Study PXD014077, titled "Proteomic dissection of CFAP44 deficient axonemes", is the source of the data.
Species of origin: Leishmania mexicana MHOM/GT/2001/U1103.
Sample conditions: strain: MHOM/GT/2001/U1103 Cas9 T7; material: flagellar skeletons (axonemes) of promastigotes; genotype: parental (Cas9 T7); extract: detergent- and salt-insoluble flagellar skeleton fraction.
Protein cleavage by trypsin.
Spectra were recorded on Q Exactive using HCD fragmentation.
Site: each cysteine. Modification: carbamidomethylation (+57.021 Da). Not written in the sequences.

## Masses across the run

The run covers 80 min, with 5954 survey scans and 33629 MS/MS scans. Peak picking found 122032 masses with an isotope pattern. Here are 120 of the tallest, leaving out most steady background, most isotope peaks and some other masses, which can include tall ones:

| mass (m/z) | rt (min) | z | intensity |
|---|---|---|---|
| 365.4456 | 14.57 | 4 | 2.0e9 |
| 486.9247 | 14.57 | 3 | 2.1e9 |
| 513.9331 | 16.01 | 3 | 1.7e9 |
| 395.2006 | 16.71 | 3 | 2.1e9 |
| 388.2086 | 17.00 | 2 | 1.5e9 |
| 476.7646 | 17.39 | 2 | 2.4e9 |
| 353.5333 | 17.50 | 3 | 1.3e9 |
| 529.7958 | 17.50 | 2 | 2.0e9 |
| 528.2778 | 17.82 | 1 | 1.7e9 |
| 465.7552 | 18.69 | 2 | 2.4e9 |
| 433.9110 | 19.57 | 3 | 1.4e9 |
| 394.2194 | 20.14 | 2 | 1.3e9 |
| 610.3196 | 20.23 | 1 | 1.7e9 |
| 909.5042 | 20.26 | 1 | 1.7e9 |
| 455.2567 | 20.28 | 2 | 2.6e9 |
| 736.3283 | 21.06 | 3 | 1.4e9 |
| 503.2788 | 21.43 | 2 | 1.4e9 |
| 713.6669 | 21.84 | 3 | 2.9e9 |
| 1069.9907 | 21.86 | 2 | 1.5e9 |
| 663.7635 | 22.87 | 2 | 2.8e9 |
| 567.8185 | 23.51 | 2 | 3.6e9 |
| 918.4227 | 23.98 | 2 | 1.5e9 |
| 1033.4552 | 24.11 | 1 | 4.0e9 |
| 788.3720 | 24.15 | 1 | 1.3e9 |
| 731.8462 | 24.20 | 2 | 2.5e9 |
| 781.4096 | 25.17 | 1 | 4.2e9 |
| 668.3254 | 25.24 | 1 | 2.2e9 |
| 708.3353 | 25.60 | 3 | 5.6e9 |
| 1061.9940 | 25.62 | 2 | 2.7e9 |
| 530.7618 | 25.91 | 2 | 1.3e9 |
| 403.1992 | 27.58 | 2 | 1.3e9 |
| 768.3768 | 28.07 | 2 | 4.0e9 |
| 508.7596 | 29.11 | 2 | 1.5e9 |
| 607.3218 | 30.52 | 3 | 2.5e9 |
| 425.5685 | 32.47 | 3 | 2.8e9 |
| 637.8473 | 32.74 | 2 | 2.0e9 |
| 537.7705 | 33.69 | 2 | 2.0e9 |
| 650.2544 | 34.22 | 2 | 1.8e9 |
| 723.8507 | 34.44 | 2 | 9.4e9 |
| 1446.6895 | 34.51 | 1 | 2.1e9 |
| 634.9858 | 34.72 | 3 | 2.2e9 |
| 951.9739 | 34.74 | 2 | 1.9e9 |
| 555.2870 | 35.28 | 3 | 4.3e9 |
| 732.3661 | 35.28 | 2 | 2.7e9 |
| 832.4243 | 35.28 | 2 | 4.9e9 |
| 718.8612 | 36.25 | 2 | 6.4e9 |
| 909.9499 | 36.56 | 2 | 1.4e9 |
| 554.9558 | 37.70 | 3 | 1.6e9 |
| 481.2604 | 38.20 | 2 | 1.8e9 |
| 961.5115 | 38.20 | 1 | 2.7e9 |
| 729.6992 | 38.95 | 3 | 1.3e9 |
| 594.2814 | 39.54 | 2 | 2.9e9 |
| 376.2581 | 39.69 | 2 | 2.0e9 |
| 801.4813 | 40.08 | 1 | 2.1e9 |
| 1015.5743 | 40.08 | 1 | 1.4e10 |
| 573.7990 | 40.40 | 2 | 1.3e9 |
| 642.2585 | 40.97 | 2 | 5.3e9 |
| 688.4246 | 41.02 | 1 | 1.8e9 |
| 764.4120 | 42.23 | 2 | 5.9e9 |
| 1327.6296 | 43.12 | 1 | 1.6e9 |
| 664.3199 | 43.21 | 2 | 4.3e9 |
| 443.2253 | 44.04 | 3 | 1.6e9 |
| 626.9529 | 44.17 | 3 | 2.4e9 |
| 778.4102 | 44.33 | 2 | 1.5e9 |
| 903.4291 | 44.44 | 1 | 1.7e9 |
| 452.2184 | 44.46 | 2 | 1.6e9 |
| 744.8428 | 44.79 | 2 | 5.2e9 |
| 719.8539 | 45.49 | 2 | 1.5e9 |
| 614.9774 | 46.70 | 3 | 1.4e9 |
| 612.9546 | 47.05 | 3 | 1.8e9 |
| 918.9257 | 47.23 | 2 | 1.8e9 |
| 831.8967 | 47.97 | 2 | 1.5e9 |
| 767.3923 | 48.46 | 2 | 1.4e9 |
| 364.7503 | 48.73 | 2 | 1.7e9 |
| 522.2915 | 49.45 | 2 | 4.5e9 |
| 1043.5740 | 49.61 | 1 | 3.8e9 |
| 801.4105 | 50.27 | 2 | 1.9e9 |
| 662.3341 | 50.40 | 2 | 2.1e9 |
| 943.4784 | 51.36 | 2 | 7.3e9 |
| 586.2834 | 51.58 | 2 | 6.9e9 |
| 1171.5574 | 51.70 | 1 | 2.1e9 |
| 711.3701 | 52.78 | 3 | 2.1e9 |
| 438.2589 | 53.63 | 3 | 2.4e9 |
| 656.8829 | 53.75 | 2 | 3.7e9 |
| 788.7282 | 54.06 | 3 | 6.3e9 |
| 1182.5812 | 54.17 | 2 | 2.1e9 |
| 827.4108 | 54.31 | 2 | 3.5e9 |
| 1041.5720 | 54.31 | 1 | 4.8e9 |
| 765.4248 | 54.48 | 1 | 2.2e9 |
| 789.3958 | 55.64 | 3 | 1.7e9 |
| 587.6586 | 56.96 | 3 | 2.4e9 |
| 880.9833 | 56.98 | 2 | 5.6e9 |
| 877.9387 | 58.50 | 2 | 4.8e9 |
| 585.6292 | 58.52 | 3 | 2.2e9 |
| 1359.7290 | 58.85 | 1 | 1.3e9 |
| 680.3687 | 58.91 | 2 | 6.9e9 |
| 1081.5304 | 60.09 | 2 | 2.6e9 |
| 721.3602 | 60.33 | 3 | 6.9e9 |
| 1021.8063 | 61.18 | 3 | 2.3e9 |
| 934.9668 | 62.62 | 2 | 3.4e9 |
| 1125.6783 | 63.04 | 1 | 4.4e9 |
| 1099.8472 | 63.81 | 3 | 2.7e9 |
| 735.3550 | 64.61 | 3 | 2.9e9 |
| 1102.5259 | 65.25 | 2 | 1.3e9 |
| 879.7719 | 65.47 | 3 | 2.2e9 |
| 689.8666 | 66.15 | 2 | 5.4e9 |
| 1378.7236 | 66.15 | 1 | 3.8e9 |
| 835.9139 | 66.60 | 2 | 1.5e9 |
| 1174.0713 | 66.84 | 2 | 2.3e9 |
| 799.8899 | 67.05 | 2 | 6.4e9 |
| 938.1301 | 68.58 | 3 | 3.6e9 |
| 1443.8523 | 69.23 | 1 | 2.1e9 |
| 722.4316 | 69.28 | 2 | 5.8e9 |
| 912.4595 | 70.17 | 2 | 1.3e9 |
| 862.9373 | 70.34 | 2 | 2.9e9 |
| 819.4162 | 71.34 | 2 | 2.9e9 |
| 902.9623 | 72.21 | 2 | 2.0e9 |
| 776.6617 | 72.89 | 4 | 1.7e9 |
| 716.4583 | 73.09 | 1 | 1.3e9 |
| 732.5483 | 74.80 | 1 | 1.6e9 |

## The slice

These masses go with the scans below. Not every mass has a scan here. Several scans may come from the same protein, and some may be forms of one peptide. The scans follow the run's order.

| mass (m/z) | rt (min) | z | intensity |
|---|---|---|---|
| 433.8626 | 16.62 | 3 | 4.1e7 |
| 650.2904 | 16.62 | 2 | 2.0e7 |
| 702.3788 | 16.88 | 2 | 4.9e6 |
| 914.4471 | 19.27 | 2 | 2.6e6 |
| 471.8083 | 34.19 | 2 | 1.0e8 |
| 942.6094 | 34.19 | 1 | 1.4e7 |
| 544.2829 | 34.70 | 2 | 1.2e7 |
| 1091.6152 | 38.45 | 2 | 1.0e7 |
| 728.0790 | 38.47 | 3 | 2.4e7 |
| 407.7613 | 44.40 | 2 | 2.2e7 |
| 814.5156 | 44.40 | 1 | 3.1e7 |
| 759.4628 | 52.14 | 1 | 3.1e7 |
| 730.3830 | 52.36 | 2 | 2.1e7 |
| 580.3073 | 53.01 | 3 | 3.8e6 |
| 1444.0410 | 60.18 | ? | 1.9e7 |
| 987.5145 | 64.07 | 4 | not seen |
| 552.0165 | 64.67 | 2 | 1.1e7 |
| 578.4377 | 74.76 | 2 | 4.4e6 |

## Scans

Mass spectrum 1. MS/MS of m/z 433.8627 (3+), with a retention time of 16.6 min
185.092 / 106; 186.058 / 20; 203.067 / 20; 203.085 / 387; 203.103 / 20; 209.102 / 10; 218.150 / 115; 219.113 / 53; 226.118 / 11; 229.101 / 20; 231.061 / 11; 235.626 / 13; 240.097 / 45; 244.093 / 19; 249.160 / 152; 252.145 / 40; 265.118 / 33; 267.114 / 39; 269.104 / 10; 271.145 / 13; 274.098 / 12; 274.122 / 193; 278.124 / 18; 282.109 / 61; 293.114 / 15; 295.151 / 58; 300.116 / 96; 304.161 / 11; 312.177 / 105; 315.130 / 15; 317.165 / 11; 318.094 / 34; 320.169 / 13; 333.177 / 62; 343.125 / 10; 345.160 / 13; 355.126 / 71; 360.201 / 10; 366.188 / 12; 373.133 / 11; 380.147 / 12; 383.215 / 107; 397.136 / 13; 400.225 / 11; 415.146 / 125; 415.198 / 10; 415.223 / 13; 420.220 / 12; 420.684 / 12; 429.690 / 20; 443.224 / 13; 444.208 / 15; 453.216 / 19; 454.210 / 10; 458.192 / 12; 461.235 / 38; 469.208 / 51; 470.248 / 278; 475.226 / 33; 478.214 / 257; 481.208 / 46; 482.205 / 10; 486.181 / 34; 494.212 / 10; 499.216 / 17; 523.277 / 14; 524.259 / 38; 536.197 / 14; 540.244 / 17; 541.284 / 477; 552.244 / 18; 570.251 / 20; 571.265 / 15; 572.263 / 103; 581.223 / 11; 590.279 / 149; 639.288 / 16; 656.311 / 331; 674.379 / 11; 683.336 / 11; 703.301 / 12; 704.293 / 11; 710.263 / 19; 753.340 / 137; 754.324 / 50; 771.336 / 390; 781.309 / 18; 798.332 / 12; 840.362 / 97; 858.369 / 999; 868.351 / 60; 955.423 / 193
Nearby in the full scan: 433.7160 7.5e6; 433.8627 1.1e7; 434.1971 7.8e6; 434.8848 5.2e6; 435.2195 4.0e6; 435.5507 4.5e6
Shortlist: {"AMAAPSDDASAHR": "99%"}
From: Flagellar attachment zone protein 1 conserved domain-containing protein (LMXM_25_1060, E9AXI5)
Peaks accounted for:
* 185.092 = internal PS
* 203.067 = internal SD
* 203.085 = b2
* 209.102 = internal AH
* 231.061 = internal DD
* 235.626 = y4++
* 271.145 = y5++
* 274.122 = b3
* 282.109 = internal PSD-H2O
* 295.151 = y2-NH3
* 300.116 = internal PSD
* 312.177 = y2
* 317.165 = a4
* 318.094 = internal SDD
* 345.160 = b4
* 366.188 = y3-NH3
* 383.215 = y3
* 415.146 = internal PSDD
* 420.684 = y8-H2O++
* 429.690 = y8++
* 453.216 = y4-NH3
* 469.208 = y9-H2O++
* 470.248 = y4
* 478.214 = y9++
* 486.181 = internal PSDDA
* 523.277 = y5-H2O
* 524.259 = y5-NH3
* 540.244 = y11-H2O++
* 541.284 = y5
* 639.288 = y6-NH3
* 656.311 = y6
* 771.336 = y7
* 840.362 = y8-H2O
* 858.369 = y8
* 955.423 = y9

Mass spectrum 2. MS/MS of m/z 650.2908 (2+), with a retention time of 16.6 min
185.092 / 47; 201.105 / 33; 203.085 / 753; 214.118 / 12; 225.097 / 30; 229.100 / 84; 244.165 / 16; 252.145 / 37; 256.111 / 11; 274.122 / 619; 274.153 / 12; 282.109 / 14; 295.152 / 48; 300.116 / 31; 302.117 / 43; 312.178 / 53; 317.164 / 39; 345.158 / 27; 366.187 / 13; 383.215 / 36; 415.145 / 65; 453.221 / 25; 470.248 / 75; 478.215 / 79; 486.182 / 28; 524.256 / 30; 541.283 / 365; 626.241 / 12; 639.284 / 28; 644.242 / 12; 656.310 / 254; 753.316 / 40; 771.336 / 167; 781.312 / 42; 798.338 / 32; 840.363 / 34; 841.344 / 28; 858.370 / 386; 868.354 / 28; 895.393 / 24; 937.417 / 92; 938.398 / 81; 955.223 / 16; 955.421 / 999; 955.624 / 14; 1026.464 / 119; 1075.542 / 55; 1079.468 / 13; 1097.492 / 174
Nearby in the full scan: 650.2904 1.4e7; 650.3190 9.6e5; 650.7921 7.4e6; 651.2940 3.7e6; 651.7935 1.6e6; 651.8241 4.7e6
Same neutral mass as scan 1, at another charge and at about the same time. The peaks in common include scan 1's y3, y4, y5, y6, y7, y8, y9 and y9++.
Shortlist: {"AMAAPSDDASAHR": "99%"}
From: Flagellar attachment zone protein 1 conserved domain-containing protein (LMXM_25_1060, E9AXI5)
Peaks accounted for:
* 185.092 = internal PS
* 203.085 = b2
* 256.111 = b3-H2O
* 274.122 = b3
* 282.109 = internal PSD-H2O
* 295.152 = y2-NH3
* 300.116 = internal PSD
* 312.178 = y2
* 317.164 = a4
* 345.158 = b4
* 366.187 = y3-NH3
* 383.215 = y3
* 415.145 = internal PSDD
* 453.221 = y4-NH3
* 470.248 = y4
* 478.215 = y9++
* 486.182 = internal PSDDA
* 524.256 = y5-NH3
* 541.283 = y5
* 639.284 = y6-NH3
* 656.310 = y6
* 771.336 = y7
* 840.363 = y8-H2O
* 841.344 = y8-NH3
* 858.370 = y8
* 937.417 = y9-H2O
* 938.398 = y9-NH3
* 955.421 = y9
* 1026.464 = y10
* 1097.492 = y11

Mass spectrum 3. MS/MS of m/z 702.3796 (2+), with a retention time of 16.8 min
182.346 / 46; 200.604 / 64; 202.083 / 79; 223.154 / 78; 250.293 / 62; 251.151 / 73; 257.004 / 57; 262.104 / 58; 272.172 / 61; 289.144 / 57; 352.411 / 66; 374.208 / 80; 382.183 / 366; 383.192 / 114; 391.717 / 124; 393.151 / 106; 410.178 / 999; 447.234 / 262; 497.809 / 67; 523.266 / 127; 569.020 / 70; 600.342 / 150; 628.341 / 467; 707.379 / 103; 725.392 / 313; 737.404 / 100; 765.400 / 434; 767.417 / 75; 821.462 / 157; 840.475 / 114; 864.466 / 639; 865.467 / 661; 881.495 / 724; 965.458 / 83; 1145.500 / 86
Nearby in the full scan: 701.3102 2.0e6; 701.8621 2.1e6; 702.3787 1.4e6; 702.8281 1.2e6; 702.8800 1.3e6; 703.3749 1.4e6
Shortlist: {"NSAHIPPQRVER": "90%"}
From: Flagellar attachment zone protein 1 conserved domain-containing protein (LMXM_25_1060, E9AXI5)
Peaks accounted for:
* 202.083 = b2
* 382.183 = a4
* 393.151 = b4-NH3
* 410.178 = b4
* 523.266 = b5
* 707.379 = internal PPQRVE
* 767.417 = y6-NH3
* 864.466 = y7-NH3
* 865.467 = y7-NH3 13C
* 881.495 = y7

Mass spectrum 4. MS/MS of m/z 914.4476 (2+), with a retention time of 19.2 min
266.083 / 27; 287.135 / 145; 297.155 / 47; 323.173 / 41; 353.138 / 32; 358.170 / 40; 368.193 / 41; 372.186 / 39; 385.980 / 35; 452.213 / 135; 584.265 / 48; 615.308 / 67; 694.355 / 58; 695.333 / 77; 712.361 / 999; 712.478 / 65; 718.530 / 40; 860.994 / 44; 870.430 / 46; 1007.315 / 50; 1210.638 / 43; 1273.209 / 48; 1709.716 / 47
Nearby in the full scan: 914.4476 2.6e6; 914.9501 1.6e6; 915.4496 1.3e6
Shortlist: {"SAVGAASGAASQGTPPQENK": "60%"}
From: Uncharacterized protein (LMXM_09_0620, E9AMR3), if the peptide is right
Peaks accounted for:
* 287.135 = internal ASQ
* 297.155 = b4-H2O
* 323.173 = internal PPQ
* 358.170 = internal AASQ
* 368.193 = b5-H2O
* 372.186 = y3-H2O
* 452.213 = internal PPQE
* 615.308 = y5
* 694.355 = y6-H2O
* 695.333 = y6-NH3
* 712.361 = y6
* 870.430 = y8

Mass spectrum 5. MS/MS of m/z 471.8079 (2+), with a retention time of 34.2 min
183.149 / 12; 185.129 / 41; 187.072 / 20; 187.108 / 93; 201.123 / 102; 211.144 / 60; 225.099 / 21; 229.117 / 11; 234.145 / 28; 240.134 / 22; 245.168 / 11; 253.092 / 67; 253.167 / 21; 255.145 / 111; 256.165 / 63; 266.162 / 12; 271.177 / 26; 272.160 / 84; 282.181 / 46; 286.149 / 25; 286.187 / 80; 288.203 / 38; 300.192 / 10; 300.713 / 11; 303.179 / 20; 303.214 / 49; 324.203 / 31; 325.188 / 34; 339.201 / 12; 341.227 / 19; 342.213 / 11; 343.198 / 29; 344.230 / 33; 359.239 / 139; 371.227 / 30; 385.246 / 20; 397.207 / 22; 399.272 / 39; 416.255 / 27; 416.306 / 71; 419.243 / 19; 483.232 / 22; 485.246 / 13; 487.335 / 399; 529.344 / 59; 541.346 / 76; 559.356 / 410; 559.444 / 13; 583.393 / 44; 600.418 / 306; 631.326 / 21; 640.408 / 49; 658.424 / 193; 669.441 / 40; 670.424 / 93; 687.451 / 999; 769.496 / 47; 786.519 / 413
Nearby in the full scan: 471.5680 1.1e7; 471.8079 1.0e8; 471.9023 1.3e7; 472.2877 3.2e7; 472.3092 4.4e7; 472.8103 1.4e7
Shortlist: {"GVVSLALRK": "99%"}
From: Flagellar attachment zone protein 1 conserved domain-containing protein (LMXM_25_1060, E9AXI5)
Peaks accounted for:
* 185.129 = internal LA
* 187.108 = internal VS
* 201.123 = internal SL
* 256.165 = b3
* 272.160 = internal SLA
* 282.181 = internal VSL-H2O
* 286.187 = y2-NH3
* 300.192 = internal VSL
* 300.713 = y5++
* 303.214 = y2
* 325.188 = b4-H2O
* 341.227 = internal ALR
* 343.198 = b4
* 344.230 = y6++
* 371.227 = internal VSLA
* 385.246 = y7-NH3++
* 399.272 = y3-NH3
* 487.335 = y4
* 583.393 = y5-NH3
* 600.418 = y5
* 640.408 = b7
* 669.441 = y6-H2O
* 670.424 = y6-NH3
* 687.451 = y6
* 769.496 = y7-NH3
* 786.519 = y7

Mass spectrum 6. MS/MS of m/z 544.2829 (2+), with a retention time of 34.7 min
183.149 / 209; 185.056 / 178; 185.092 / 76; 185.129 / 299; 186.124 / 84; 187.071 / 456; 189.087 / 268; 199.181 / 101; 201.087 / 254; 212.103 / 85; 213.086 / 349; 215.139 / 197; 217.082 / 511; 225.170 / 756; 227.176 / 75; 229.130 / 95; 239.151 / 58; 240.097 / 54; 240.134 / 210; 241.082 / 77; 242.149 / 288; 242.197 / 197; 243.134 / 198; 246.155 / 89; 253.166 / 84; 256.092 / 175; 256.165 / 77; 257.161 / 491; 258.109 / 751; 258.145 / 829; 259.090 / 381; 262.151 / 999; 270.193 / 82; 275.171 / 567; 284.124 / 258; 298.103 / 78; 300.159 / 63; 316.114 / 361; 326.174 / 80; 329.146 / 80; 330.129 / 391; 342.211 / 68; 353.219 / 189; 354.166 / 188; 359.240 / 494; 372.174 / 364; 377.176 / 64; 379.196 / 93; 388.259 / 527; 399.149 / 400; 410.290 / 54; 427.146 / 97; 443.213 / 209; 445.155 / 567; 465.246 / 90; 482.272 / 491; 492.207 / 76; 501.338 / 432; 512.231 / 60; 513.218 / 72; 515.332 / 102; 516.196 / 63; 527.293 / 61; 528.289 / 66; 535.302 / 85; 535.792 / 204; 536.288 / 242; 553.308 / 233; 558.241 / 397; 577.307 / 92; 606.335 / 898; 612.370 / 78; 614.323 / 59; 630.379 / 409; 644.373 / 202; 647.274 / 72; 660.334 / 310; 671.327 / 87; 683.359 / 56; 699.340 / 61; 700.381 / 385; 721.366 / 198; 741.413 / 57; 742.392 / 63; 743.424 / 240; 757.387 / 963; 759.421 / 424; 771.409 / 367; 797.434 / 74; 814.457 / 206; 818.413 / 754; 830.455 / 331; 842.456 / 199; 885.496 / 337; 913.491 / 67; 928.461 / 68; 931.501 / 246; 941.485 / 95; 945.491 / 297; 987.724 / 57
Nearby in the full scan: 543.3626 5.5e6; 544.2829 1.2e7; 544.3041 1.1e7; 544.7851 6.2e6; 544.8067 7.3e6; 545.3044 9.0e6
Shortlist: {"AADAEELLQK": "99%"}
From: Flagellar attachment zone protein 1 conserved domain-containing protein (LMXM_25_1060, E9AXI5)
Peaks accounted for:
* 240.097 = b3-H2O
* 257.161 = y2-H2O
* 258.109 = b3
* 258.145 = y2-NH3
* 275.171 = y2
* 298.103 = internal DAE-H2O
* 316.114 = internal DAE
* 329.146 = b4
* 330.129 = internal AEE
* 354.166 = internal EEL-H2O
* 372.174 = internal EEL
* 388.259 = y3
* 443.213 = internal AEEL
* 445.155 = internal DAEE
* 501.338 = y4
* 612.370 = y5-H2O
* 630.379 = y5
* 741.413 = y6-H2O
* 742.392 = y6-NH3
* 759.421 = y6
* 830.455 = y7
* 928.461 = y8-NH3
* 945.491 = y8
Apparently also in the isolation window: RLPDAFAAAR [z=2] - y2 246.155, b2 270.193, b4 482.272, y5 535.302, b5 553.308, y6 606.335, b6 700.381, y7 721.366, b7 771.409, y8 818.413, b8 842.456, b9 913.491, y9 931.501

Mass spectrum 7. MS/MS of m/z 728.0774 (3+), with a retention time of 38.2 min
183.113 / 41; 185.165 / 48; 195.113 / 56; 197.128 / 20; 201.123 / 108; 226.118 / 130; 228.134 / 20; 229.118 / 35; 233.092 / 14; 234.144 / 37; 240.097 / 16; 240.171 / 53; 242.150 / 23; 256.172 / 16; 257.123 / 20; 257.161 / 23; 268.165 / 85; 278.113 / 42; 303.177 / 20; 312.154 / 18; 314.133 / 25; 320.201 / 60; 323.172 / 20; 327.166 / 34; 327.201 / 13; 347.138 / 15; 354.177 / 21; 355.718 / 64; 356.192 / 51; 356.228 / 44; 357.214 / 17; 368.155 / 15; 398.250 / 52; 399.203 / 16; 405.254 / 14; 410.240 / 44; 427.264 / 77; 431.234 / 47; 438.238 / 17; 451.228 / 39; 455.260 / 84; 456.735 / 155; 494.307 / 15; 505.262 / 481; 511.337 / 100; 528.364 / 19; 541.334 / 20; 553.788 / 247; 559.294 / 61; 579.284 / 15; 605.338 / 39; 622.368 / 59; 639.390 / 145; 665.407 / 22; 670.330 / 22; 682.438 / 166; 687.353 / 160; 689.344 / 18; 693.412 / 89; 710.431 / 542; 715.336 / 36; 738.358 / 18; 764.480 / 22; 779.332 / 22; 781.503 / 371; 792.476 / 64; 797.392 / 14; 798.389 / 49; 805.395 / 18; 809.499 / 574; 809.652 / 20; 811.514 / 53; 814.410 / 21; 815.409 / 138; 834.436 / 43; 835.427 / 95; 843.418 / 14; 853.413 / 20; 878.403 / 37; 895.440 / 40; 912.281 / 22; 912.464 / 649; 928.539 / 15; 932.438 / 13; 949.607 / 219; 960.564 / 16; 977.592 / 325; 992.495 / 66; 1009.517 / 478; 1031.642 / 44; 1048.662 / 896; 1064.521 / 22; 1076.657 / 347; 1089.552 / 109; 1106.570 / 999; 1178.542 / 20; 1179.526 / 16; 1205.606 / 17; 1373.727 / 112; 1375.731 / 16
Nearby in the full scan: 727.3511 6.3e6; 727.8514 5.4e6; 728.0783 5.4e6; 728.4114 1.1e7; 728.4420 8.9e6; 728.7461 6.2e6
Shortlist: {"RQIIQAVPAVPPPQQQQQR": "99%"}
From: Flagellar attachment zone protein 1 conserved domain-containing protein (LMXM_25_1060, E9AXI5)
Peaks accounted for:
* 195.113 = internal PP
* 197.128 = internal VP
* 226.118 = internal PQ
* 242.150 = internal QI
* 256.172 = b4++
* 257.123 = internal QQ
* 268.165 = internal AVP
* 303.177 = y2
* 320.201 = b5++
* 323.172 = internal PPQ
* 354.177 = internal PQQ
* 355.718 = b6++
* 398.250 = b3
* 405.254 = b7++
* 431.234 = y3
* 451.228 = internal PPQQ
* 456.735 = y7++
* 494.307 = b4-NH3
* 505.262 = y8++
* 511.337 = b4
* 553.788 = y9++
* 559.294 = y4
* 579.284 = internal PPQQQ
* 622.368 = b5-NH3
* 639.390 = b5
* 670.330 = y5-NH3
* 682.438 = a6
* 687.353 = y5
* 710.431 = b6
* 781.503 = a7
* 792.476 = b7-NH3
* 798.389 = y6-NH3
* 809.499 = b7
* 815.409 = y6
* 895.440 = y7-NH3
* 912.464 = y7
* 960.564 = b9-NH3
* 977.592 = b9
* 992.495 = y8-NH3
* 1009.517 = y8
* 1048.662 = a10
* 1076.657 = b10
* 1089.552 = y9-NH3
* 1106.570 = y9
* 1373.727 = y12

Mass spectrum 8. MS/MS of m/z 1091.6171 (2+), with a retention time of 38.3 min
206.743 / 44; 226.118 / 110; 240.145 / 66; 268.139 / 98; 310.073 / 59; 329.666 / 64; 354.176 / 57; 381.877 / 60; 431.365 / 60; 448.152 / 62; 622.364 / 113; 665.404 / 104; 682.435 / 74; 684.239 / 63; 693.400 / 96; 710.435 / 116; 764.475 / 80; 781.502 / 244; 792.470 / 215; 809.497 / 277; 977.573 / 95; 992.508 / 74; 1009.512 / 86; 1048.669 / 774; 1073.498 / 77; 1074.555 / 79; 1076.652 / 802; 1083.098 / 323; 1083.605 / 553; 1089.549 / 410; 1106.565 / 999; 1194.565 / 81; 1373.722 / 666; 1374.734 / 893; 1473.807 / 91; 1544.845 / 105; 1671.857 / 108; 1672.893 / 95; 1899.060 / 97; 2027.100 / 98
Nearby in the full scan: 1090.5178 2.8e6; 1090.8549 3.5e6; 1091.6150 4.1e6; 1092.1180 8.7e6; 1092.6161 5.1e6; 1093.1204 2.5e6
The same neutral mass as scan 7, in a different charge state and at about the same time. Shared peaks include scan 7's b7, b10, y8, y9 and y12.
Shortlist: {"RQIIQAVPAVPPPQQQQQR": "90%"}
From: Flagellar attachment zone protein 1 conserved domain-containing protein (LMXM_25_1060, E9AXI5)
Peaks accounted for:
* 226.118 = internal PQ
* 268.139 = b2-NH3
* 354.176 = internal PQQ
* 622.364 = b5-NH3
* 693.400 = b6-NH3
* 781.502 = a7
* 792.470 = b7-NH3
* 809.497 = b7
* 1009.512 = y8
* 1076.652 = b10
* 1083.098 = precursor-NH3++
* 1083.605 = precursor-NH3++ 13C
* 1106.565 = y9
* 1373.722 = y12
* 1374.734 = y12 13C

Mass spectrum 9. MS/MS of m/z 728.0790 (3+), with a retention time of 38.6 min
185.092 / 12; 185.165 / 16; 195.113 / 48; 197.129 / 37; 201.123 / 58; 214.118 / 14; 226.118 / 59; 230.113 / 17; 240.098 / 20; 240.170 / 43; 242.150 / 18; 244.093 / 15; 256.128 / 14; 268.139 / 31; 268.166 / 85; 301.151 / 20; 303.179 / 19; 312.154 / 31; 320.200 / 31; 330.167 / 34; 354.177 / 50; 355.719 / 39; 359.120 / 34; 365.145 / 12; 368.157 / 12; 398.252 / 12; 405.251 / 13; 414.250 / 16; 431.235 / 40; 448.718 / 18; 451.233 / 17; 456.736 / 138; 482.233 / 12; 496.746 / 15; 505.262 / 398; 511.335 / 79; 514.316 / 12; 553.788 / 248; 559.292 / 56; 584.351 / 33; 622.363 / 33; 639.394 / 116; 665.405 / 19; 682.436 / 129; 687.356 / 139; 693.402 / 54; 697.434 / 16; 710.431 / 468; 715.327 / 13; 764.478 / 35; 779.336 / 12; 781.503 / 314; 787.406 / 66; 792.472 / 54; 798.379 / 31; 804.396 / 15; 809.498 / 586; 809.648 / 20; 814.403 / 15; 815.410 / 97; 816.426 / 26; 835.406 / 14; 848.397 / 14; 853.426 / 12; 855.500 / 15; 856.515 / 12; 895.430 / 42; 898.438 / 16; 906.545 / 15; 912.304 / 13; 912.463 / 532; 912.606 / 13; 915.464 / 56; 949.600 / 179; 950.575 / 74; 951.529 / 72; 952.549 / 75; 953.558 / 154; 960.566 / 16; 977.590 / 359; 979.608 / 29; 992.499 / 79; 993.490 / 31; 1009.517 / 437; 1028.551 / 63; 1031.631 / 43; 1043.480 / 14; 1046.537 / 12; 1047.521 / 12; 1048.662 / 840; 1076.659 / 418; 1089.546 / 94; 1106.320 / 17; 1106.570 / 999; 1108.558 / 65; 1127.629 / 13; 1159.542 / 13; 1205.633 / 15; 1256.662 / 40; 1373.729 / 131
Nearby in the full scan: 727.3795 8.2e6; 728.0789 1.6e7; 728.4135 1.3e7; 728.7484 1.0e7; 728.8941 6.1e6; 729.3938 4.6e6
The same neutral mass as scan 8, at another charge and at about the same time. Recurring here: that scan's b7, b10, y8, y9 and y12.
Shortlist: {"RQIIQAVPAVPPPQQQQQR": "99%"}
From: Flagellar attachment zone protein 1 conserved domain-containing protein (LMXM_25_1060, E9AXI5)
Peaks accounted for:
* 195.113 = internal PP
* 197.129 = internal VP
* 226.118 = internal PQ
* 242.150 = internal QI
* 268.139 = b2-NH3
* 268.166 = internal AVP
* 303.179 = y2
* 320.200 = b5++
* 354.177 = internal PQQ
* 355.719 = b6++
* 398.252 = b3
* 405.251 = b7++
* 431.235 = y3
* 451.233 = internal PPQQ
* 456.736 = y7++
* 482.233 = internal PQQQ
* 496.746 = y8-NH3++
* 505.262 = y8++
* 511.335 = b4
* 553.788 = y9++
* 559.292 = y4
* 622.363 = b5-NH3
* 639.394 = b5
* 682.436 = a6
* 687.356 = y5
* 693.402 = b6-NH3
* 710.431 = b6
* 781.503 = a7
* 792.472 = b7-NH3
* 798.379 = y6-NH3
* 809.498 = b7
* 815.410 = y6
* 895.430 = y7-NH3
* 906.545 = b8
* 912.463 = y7
* 949.600 = a9
* 960.566 = b9-NH3
* 977.590 = b9
* 992.499 = y8-NH3
* 1009.517 = y8
* 1048.662 = a10
* 1076.659 = b10
* 1089.546 = y9-NH3
* 1106.570 = y9
* 1205.633 = y10
* 1373.729 = y12

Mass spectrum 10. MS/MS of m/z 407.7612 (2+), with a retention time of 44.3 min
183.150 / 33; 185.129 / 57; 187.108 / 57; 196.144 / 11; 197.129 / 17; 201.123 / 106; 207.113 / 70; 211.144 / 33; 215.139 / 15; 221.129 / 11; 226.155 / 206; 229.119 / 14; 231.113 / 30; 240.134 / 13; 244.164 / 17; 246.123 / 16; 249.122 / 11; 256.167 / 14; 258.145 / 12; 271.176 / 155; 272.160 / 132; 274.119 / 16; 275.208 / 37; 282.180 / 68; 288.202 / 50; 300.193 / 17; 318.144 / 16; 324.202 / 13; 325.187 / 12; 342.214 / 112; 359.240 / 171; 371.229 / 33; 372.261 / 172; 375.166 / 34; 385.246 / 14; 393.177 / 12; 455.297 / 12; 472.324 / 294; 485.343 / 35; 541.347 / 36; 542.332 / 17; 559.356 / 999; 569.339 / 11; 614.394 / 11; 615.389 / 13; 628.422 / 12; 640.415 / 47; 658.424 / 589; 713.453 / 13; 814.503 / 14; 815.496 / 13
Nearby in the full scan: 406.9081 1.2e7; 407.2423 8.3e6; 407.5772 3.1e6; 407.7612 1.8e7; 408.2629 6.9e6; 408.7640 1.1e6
Against scan 5, the neutral mass is about 128.09 Da lighter. The peaks in common include scan 5's b3. Shifted by that mass: scan 5's y4 to 359.240 (y3 here), y5 to 472.324 (y4 here), y6 to 559.356 (y5 here), y7 to 658.424 (y6 here).
Shortlist: {"GVVSLALR": "99%"}
From: Flagellar attachment zone protein 1 conserved domain-containing protein (LMXM_25_1060, E9AXI5)
Peaks accounted for:
* 185.129 = internal LA
* 187.108 = internal VS
* 201.123 = internal SL
* 256.167 = b3
* 271.176 = y2-NH3
* 272.160 = internal SLA
* 282.180 = internal VSL-H2O
* 288.202 = y2
* 300.193 = internal VSL
* 325.187 = b4-H2O
* 342.214 = y3-NH3
* 359.240 = y3
* 371.229 = internal VSLA
* 385.246 = internal SLAL
* 455.297 = y4-NH3
* 472.324 = y4
* 541.347 = y5-H2O
* 542.332 = y5-NH3
* 559.356 = y5
* 658.424 = y6

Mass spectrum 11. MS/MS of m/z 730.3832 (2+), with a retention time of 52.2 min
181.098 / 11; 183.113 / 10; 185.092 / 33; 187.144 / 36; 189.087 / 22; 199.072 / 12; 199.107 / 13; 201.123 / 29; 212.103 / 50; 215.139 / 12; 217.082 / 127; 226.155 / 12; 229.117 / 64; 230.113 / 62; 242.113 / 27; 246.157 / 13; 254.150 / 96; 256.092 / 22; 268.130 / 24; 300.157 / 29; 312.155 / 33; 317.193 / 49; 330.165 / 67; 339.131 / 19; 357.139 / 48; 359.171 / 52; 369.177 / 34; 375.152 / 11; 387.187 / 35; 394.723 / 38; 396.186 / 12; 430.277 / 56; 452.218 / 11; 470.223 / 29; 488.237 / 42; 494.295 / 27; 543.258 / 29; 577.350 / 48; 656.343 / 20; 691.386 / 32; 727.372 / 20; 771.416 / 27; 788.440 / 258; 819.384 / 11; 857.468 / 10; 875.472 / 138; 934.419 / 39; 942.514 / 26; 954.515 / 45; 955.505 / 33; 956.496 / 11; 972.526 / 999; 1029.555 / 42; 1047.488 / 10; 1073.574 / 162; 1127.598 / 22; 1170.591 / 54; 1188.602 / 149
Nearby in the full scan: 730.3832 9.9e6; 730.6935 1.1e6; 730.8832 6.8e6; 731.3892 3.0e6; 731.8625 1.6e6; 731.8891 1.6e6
Shortlist: unassigned

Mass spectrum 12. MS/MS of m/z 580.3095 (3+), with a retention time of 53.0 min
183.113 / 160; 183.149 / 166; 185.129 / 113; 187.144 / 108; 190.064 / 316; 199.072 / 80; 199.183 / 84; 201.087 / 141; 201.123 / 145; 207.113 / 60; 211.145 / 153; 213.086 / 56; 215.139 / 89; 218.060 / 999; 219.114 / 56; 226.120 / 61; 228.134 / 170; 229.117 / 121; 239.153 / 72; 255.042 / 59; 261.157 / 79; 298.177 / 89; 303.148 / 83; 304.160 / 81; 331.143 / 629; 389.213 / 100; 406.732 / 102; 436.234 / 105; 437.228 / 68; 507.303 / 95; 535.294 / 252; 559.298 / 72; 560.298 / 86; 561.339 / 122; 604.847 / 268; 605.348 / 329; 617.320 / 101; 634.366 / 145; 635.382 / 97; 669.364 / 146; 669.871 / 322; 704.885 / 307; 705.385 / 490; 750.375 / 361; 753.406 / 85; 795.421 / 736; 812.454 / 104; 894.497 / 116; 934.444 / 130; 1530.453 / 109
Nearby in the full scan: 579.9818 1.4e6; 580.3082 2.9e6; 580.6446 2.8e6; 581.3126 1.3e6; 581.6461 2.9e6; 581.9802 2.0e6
Shortlist: {"CGLAESPLVPRPWTR": "99%"}
From: Uncharacterized protein (LMXM_34_2230, E9B6A3)
Peaks accounted for:
* 183.149 = internal PL-CO
* 185.129 = internal LA
* 190.064 = a2
* 201.087 = internal AE
* 211.145 = internal PL
* 218.060 = b2
* 298.177 = internal SPL
* 303.148 = a3
* 331.143 = b3
* 406.732 = y6++
* 559.298 = y4
* 561.339 = y9++
* 604.847 = y10++
* 605.348 = y10++ 13C
* 669.364 = y11++
* 704.885 = y12++
* 705.385 = y12++ 13C
* 795.421 = y6-NH3
* 812.454 = y6
* 894.497 = y7-NH3

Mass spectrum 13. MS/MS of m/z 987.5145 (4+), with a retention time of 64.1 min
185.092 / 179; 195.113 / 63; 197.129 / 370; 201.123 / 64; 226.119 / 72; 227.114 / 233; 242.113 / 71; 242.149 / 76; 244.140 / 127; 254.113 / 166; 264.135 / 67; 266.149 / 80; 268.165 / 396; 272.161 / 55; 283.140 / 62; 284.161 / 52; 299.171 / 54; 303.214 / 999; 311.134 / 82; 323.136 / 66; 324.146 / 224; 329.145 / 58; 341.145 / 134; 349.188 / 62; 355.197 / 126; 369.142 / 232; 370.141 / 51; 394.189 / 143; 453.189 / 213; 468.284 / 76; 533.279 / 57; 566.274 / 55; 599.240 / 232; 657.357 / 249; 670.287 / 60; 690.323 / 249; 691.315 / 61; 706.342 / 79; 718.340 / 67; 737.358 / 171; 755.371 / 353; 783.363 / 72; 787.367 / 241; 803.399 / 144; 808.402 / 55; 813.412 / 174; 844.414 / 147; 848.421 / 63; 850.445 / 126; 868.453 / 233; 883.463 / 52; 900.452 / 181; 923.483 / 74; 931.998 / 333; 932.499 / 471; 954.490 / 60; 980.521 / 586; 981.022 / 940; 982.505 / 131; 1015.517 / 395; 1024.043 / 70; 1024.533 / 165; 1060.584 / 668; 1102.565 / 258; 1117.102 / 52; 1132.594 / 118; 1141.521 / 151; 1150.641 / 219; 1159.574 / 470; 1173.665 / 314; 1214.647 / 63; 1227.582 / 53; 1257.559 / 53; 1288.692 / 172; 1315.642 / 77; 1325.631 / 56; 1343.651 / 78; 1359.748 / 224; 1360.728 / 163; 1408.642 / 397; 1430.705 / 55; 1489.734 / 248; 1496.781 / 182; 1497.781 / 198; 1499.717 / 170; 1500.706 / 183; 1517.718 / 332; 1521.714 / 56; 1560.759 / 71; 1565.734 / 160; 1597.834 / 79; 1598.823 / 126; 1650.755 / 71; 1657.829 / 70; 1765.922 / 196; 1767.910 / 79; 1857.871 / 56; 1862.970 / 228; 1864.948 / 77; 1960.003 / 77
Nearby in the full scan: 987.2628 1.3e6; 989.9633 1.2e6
Shortlist: no peptide assigned

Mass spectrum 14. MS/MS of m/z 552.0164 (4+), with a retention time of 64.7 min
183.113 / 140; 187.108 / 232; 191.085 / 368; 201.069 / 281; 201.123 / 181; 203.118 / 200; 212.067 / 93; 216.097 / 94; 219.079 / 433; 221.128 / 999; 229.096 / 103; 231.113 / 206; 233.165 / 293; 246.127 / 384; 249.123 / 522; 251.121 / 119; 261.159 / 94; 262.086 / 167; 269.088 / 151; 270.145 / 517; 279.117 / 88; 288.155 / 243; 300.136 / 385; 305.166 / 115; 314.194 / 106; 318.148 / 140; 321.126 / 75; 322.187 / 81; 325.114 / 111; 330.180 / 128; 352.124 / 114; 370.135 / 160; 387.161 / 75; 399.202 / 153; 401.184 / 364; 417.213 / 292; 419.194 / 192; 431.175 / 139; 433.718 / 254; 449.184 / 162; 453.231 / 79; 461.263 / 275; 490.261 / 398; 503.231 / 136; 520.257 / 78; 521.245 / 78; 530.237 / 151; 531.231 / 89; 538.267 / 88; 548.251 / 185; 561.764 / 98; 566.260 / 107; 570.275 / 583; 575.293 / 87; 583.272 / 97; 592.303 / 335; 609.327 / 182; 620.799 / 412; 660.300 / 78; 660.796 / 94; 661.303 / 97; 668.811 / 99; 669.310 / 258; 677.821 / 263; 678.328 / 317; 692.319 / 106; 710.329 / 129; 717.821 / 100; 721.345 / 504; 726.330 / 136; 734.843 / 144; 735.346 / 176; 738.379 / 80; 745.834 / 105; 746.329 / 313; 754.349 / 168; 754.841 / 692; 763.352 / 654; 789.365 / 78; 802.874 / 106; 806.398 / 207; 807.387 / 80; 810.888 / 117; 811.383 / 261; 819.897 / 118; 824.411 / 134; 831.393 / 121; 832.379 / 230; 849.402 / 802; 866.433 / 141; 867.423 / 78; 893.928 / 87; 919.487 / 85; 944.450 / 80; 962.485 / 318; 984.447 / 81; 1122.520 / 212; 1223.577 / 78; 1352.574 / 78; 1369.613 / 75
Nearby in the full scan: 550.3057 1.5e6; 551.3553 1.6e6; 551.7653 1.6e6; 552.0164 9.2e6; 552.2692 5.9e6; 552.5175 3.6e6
Shortlist: {"MSVTFIGNNTCIQEMFRR at M+1": "90%"}
From: Tubulin beta chain (LMXM_32_0794, E9B3R4)
Peaks accounted for:
* 183.113 = internal VT-H2O
* 187.108 = internal SV
* 191.085 = a2
* 201.069 = b2-H2O
* 201.123 = internal VT
* 216.097 = internal NT
* 219.079 = b2
* 221.128 = internal TF-CO
* 231.113 = internal TF-H2O
* 233.165 = internal FI-CO
* 249.123 = internal TF
* 251.121 = internal MF-CO
* 261.159 = internal FI
* 262.086 = internal TC
* 270.145 = internal SVT-H2O
* 279.117 = internal MF
* 288.155 = internal SVT
* 300.136 = b3-H2O
* 305.166 = y4++
* 314.194 = y2-NH3
* 318.148 = b3
* 387.161 = internal GNNT
* 401.184 = b4-H2O
* 419.194 = b4
* 433.718 = y6++
* 461.263 = y3-NH3
* 490.261 = y7++
* 503.231 = internal TCIQ
* 538.267 = a5
* 548.251 = b5-H2O
* 561.764 = y8-NH3++
* 566.260 = b5
* 570.275 = y8++
* 592.303 = y4-NH3
* 609.327 = y4
* 620.799 = y9++
* 668.811 = y10-H2O++
* 669.310 = y10-NH3++
* 677.821 = y10++
* 678.328 = y10++ 13C
* 721.345 = y5-NH3
* 726.330 = y11-NH3++
* 734.843 = y11++
* 735.346 = precursor+++
* 754.349 = y12-H2O++
* 754.841 = y12-NH3++
* 763.352 = y12++
* 810.888 = y13-H2O++
* 811.383 = y13-NH3++
* 819.897 = y13++
* 849.402 = y6-NH3
* 866.433 = y6
* 962.485 = y7-NH3
* 1122.520 = y8-NH3

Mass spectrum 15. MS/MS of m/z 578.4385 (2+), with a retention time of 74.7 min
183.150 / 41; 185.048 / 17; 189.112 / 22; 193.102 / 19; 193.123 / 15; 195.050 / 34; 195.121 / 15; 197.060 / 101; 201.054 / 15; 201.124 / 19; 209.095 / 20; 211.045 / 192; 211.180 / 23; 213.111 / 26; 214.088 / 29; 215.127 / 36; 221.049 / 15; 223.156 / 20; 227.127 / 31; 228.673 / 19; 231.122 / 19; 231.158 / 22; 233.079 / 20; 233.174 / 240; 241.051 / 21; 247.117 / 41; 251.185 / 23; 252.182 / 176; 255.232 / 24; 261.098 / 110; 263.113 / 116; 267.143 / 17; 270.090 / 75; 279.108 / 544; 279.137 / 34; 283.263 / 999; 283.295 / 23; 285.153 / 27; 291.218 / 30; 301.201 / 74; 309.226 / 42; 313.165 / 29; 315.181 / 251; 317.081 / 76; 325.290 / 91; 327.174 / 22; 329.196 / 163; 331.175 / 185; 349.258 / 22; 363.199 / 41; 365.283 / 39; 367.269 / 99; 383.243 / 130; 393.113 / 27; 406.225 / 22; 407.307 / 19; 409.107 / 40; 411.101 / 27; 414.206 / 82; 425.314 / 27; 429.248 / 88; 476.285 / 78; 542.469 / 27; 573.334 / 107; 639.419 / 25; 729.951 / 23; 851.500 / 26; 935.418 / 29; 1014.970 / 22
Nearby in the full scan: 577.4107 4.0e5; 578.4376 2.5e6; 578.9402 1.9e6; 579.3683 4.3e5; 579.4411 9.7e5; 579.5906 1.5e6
Shortlist: no confident match

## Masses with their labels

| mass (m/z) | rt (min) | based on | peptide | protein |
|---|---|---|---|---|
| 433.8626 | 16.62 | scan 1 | AMAAPSDDASAHR | Flagellar attachment zone protein 1 conserved domain-containing protein (E9AXI5) |
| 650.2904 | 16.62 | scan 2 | AMAAPSDDASAHR | Flagellar attachment zone protein 1 conserved domain-containing protein (E9AXI5) |
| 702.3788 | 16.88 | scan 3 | NSAHIPPQRVER | Flagellar attachment zone protein 1 conserved domain-containing protein (E9AXI5) |
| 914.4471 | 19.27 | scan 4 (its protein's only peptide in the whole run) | SAVGAASGAASQGTPPQENK (uncertain) | Uncharacterized protein (E9AMR3), if the peptide is right (rests on one peptide) |
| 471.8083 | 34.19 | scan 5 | GVVSLALRK | Flagellar attachment zone protein 1 conserved domain-containing protein (E9AXI5) |
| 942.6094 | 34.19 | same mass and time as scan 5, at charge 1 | GVVSLALRK | Flagellar attachment zone protein 1 conserved domain-containing protein (E9AXI5) |
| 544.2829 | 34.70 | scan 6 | AADAEELLQK | Flagellar attachment zone protein 1 conserved domain-containing protein (E9AXI5) |
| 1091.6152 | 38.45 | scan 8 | RQIIQAVPAVPPPQQQQQR | Flagellar attachment zone protein 1 conserved domain-containing protein (E9AXI5) |
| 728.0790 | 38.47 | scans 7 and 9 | RQIIQAVPAVPPPQQQQQR | Flagellar attachment zone protein 1 conserved domain-containing protein (E9AXI5) |
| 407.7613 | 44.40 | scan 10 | GVVSLALR | Flagellar attachment zone protein 1 conserved domain-containing protein (E9AXI5) |
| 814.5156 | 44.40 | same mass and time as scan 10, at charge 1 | GVVSLALR | Flagellar attachment zone protein 1 conserved domain-containing protein (E9AXI5) |
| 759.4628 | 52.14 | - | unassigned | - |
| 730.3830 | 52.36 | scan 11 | unassigned | - |
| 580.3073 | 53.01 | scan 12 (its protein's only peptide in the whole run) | CGLAESPLVPRPWTR | Uncharacterized protein (E9B6A3) (rests on one peptide) |
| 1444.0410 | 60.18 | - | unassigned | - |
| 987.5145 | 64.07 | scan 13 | unassigned | - |
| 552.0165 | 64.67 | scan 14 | MSVTFIGNNTCIQEMFRR at M+1 | Tubulin beta chain (E9B3R4) |
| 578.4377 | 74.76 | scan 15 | unassigned | - |

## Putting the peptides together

- Scans 1, 2, 3, 5, 6, 7, 8, 9 and 10: 6 peptides of Flagellar attachment zone protein 1 conserved domain-containing protein (LMXM_25_1060, E9AXI5). These scans cover residues 777-829 and 901-910 of its 937 residues.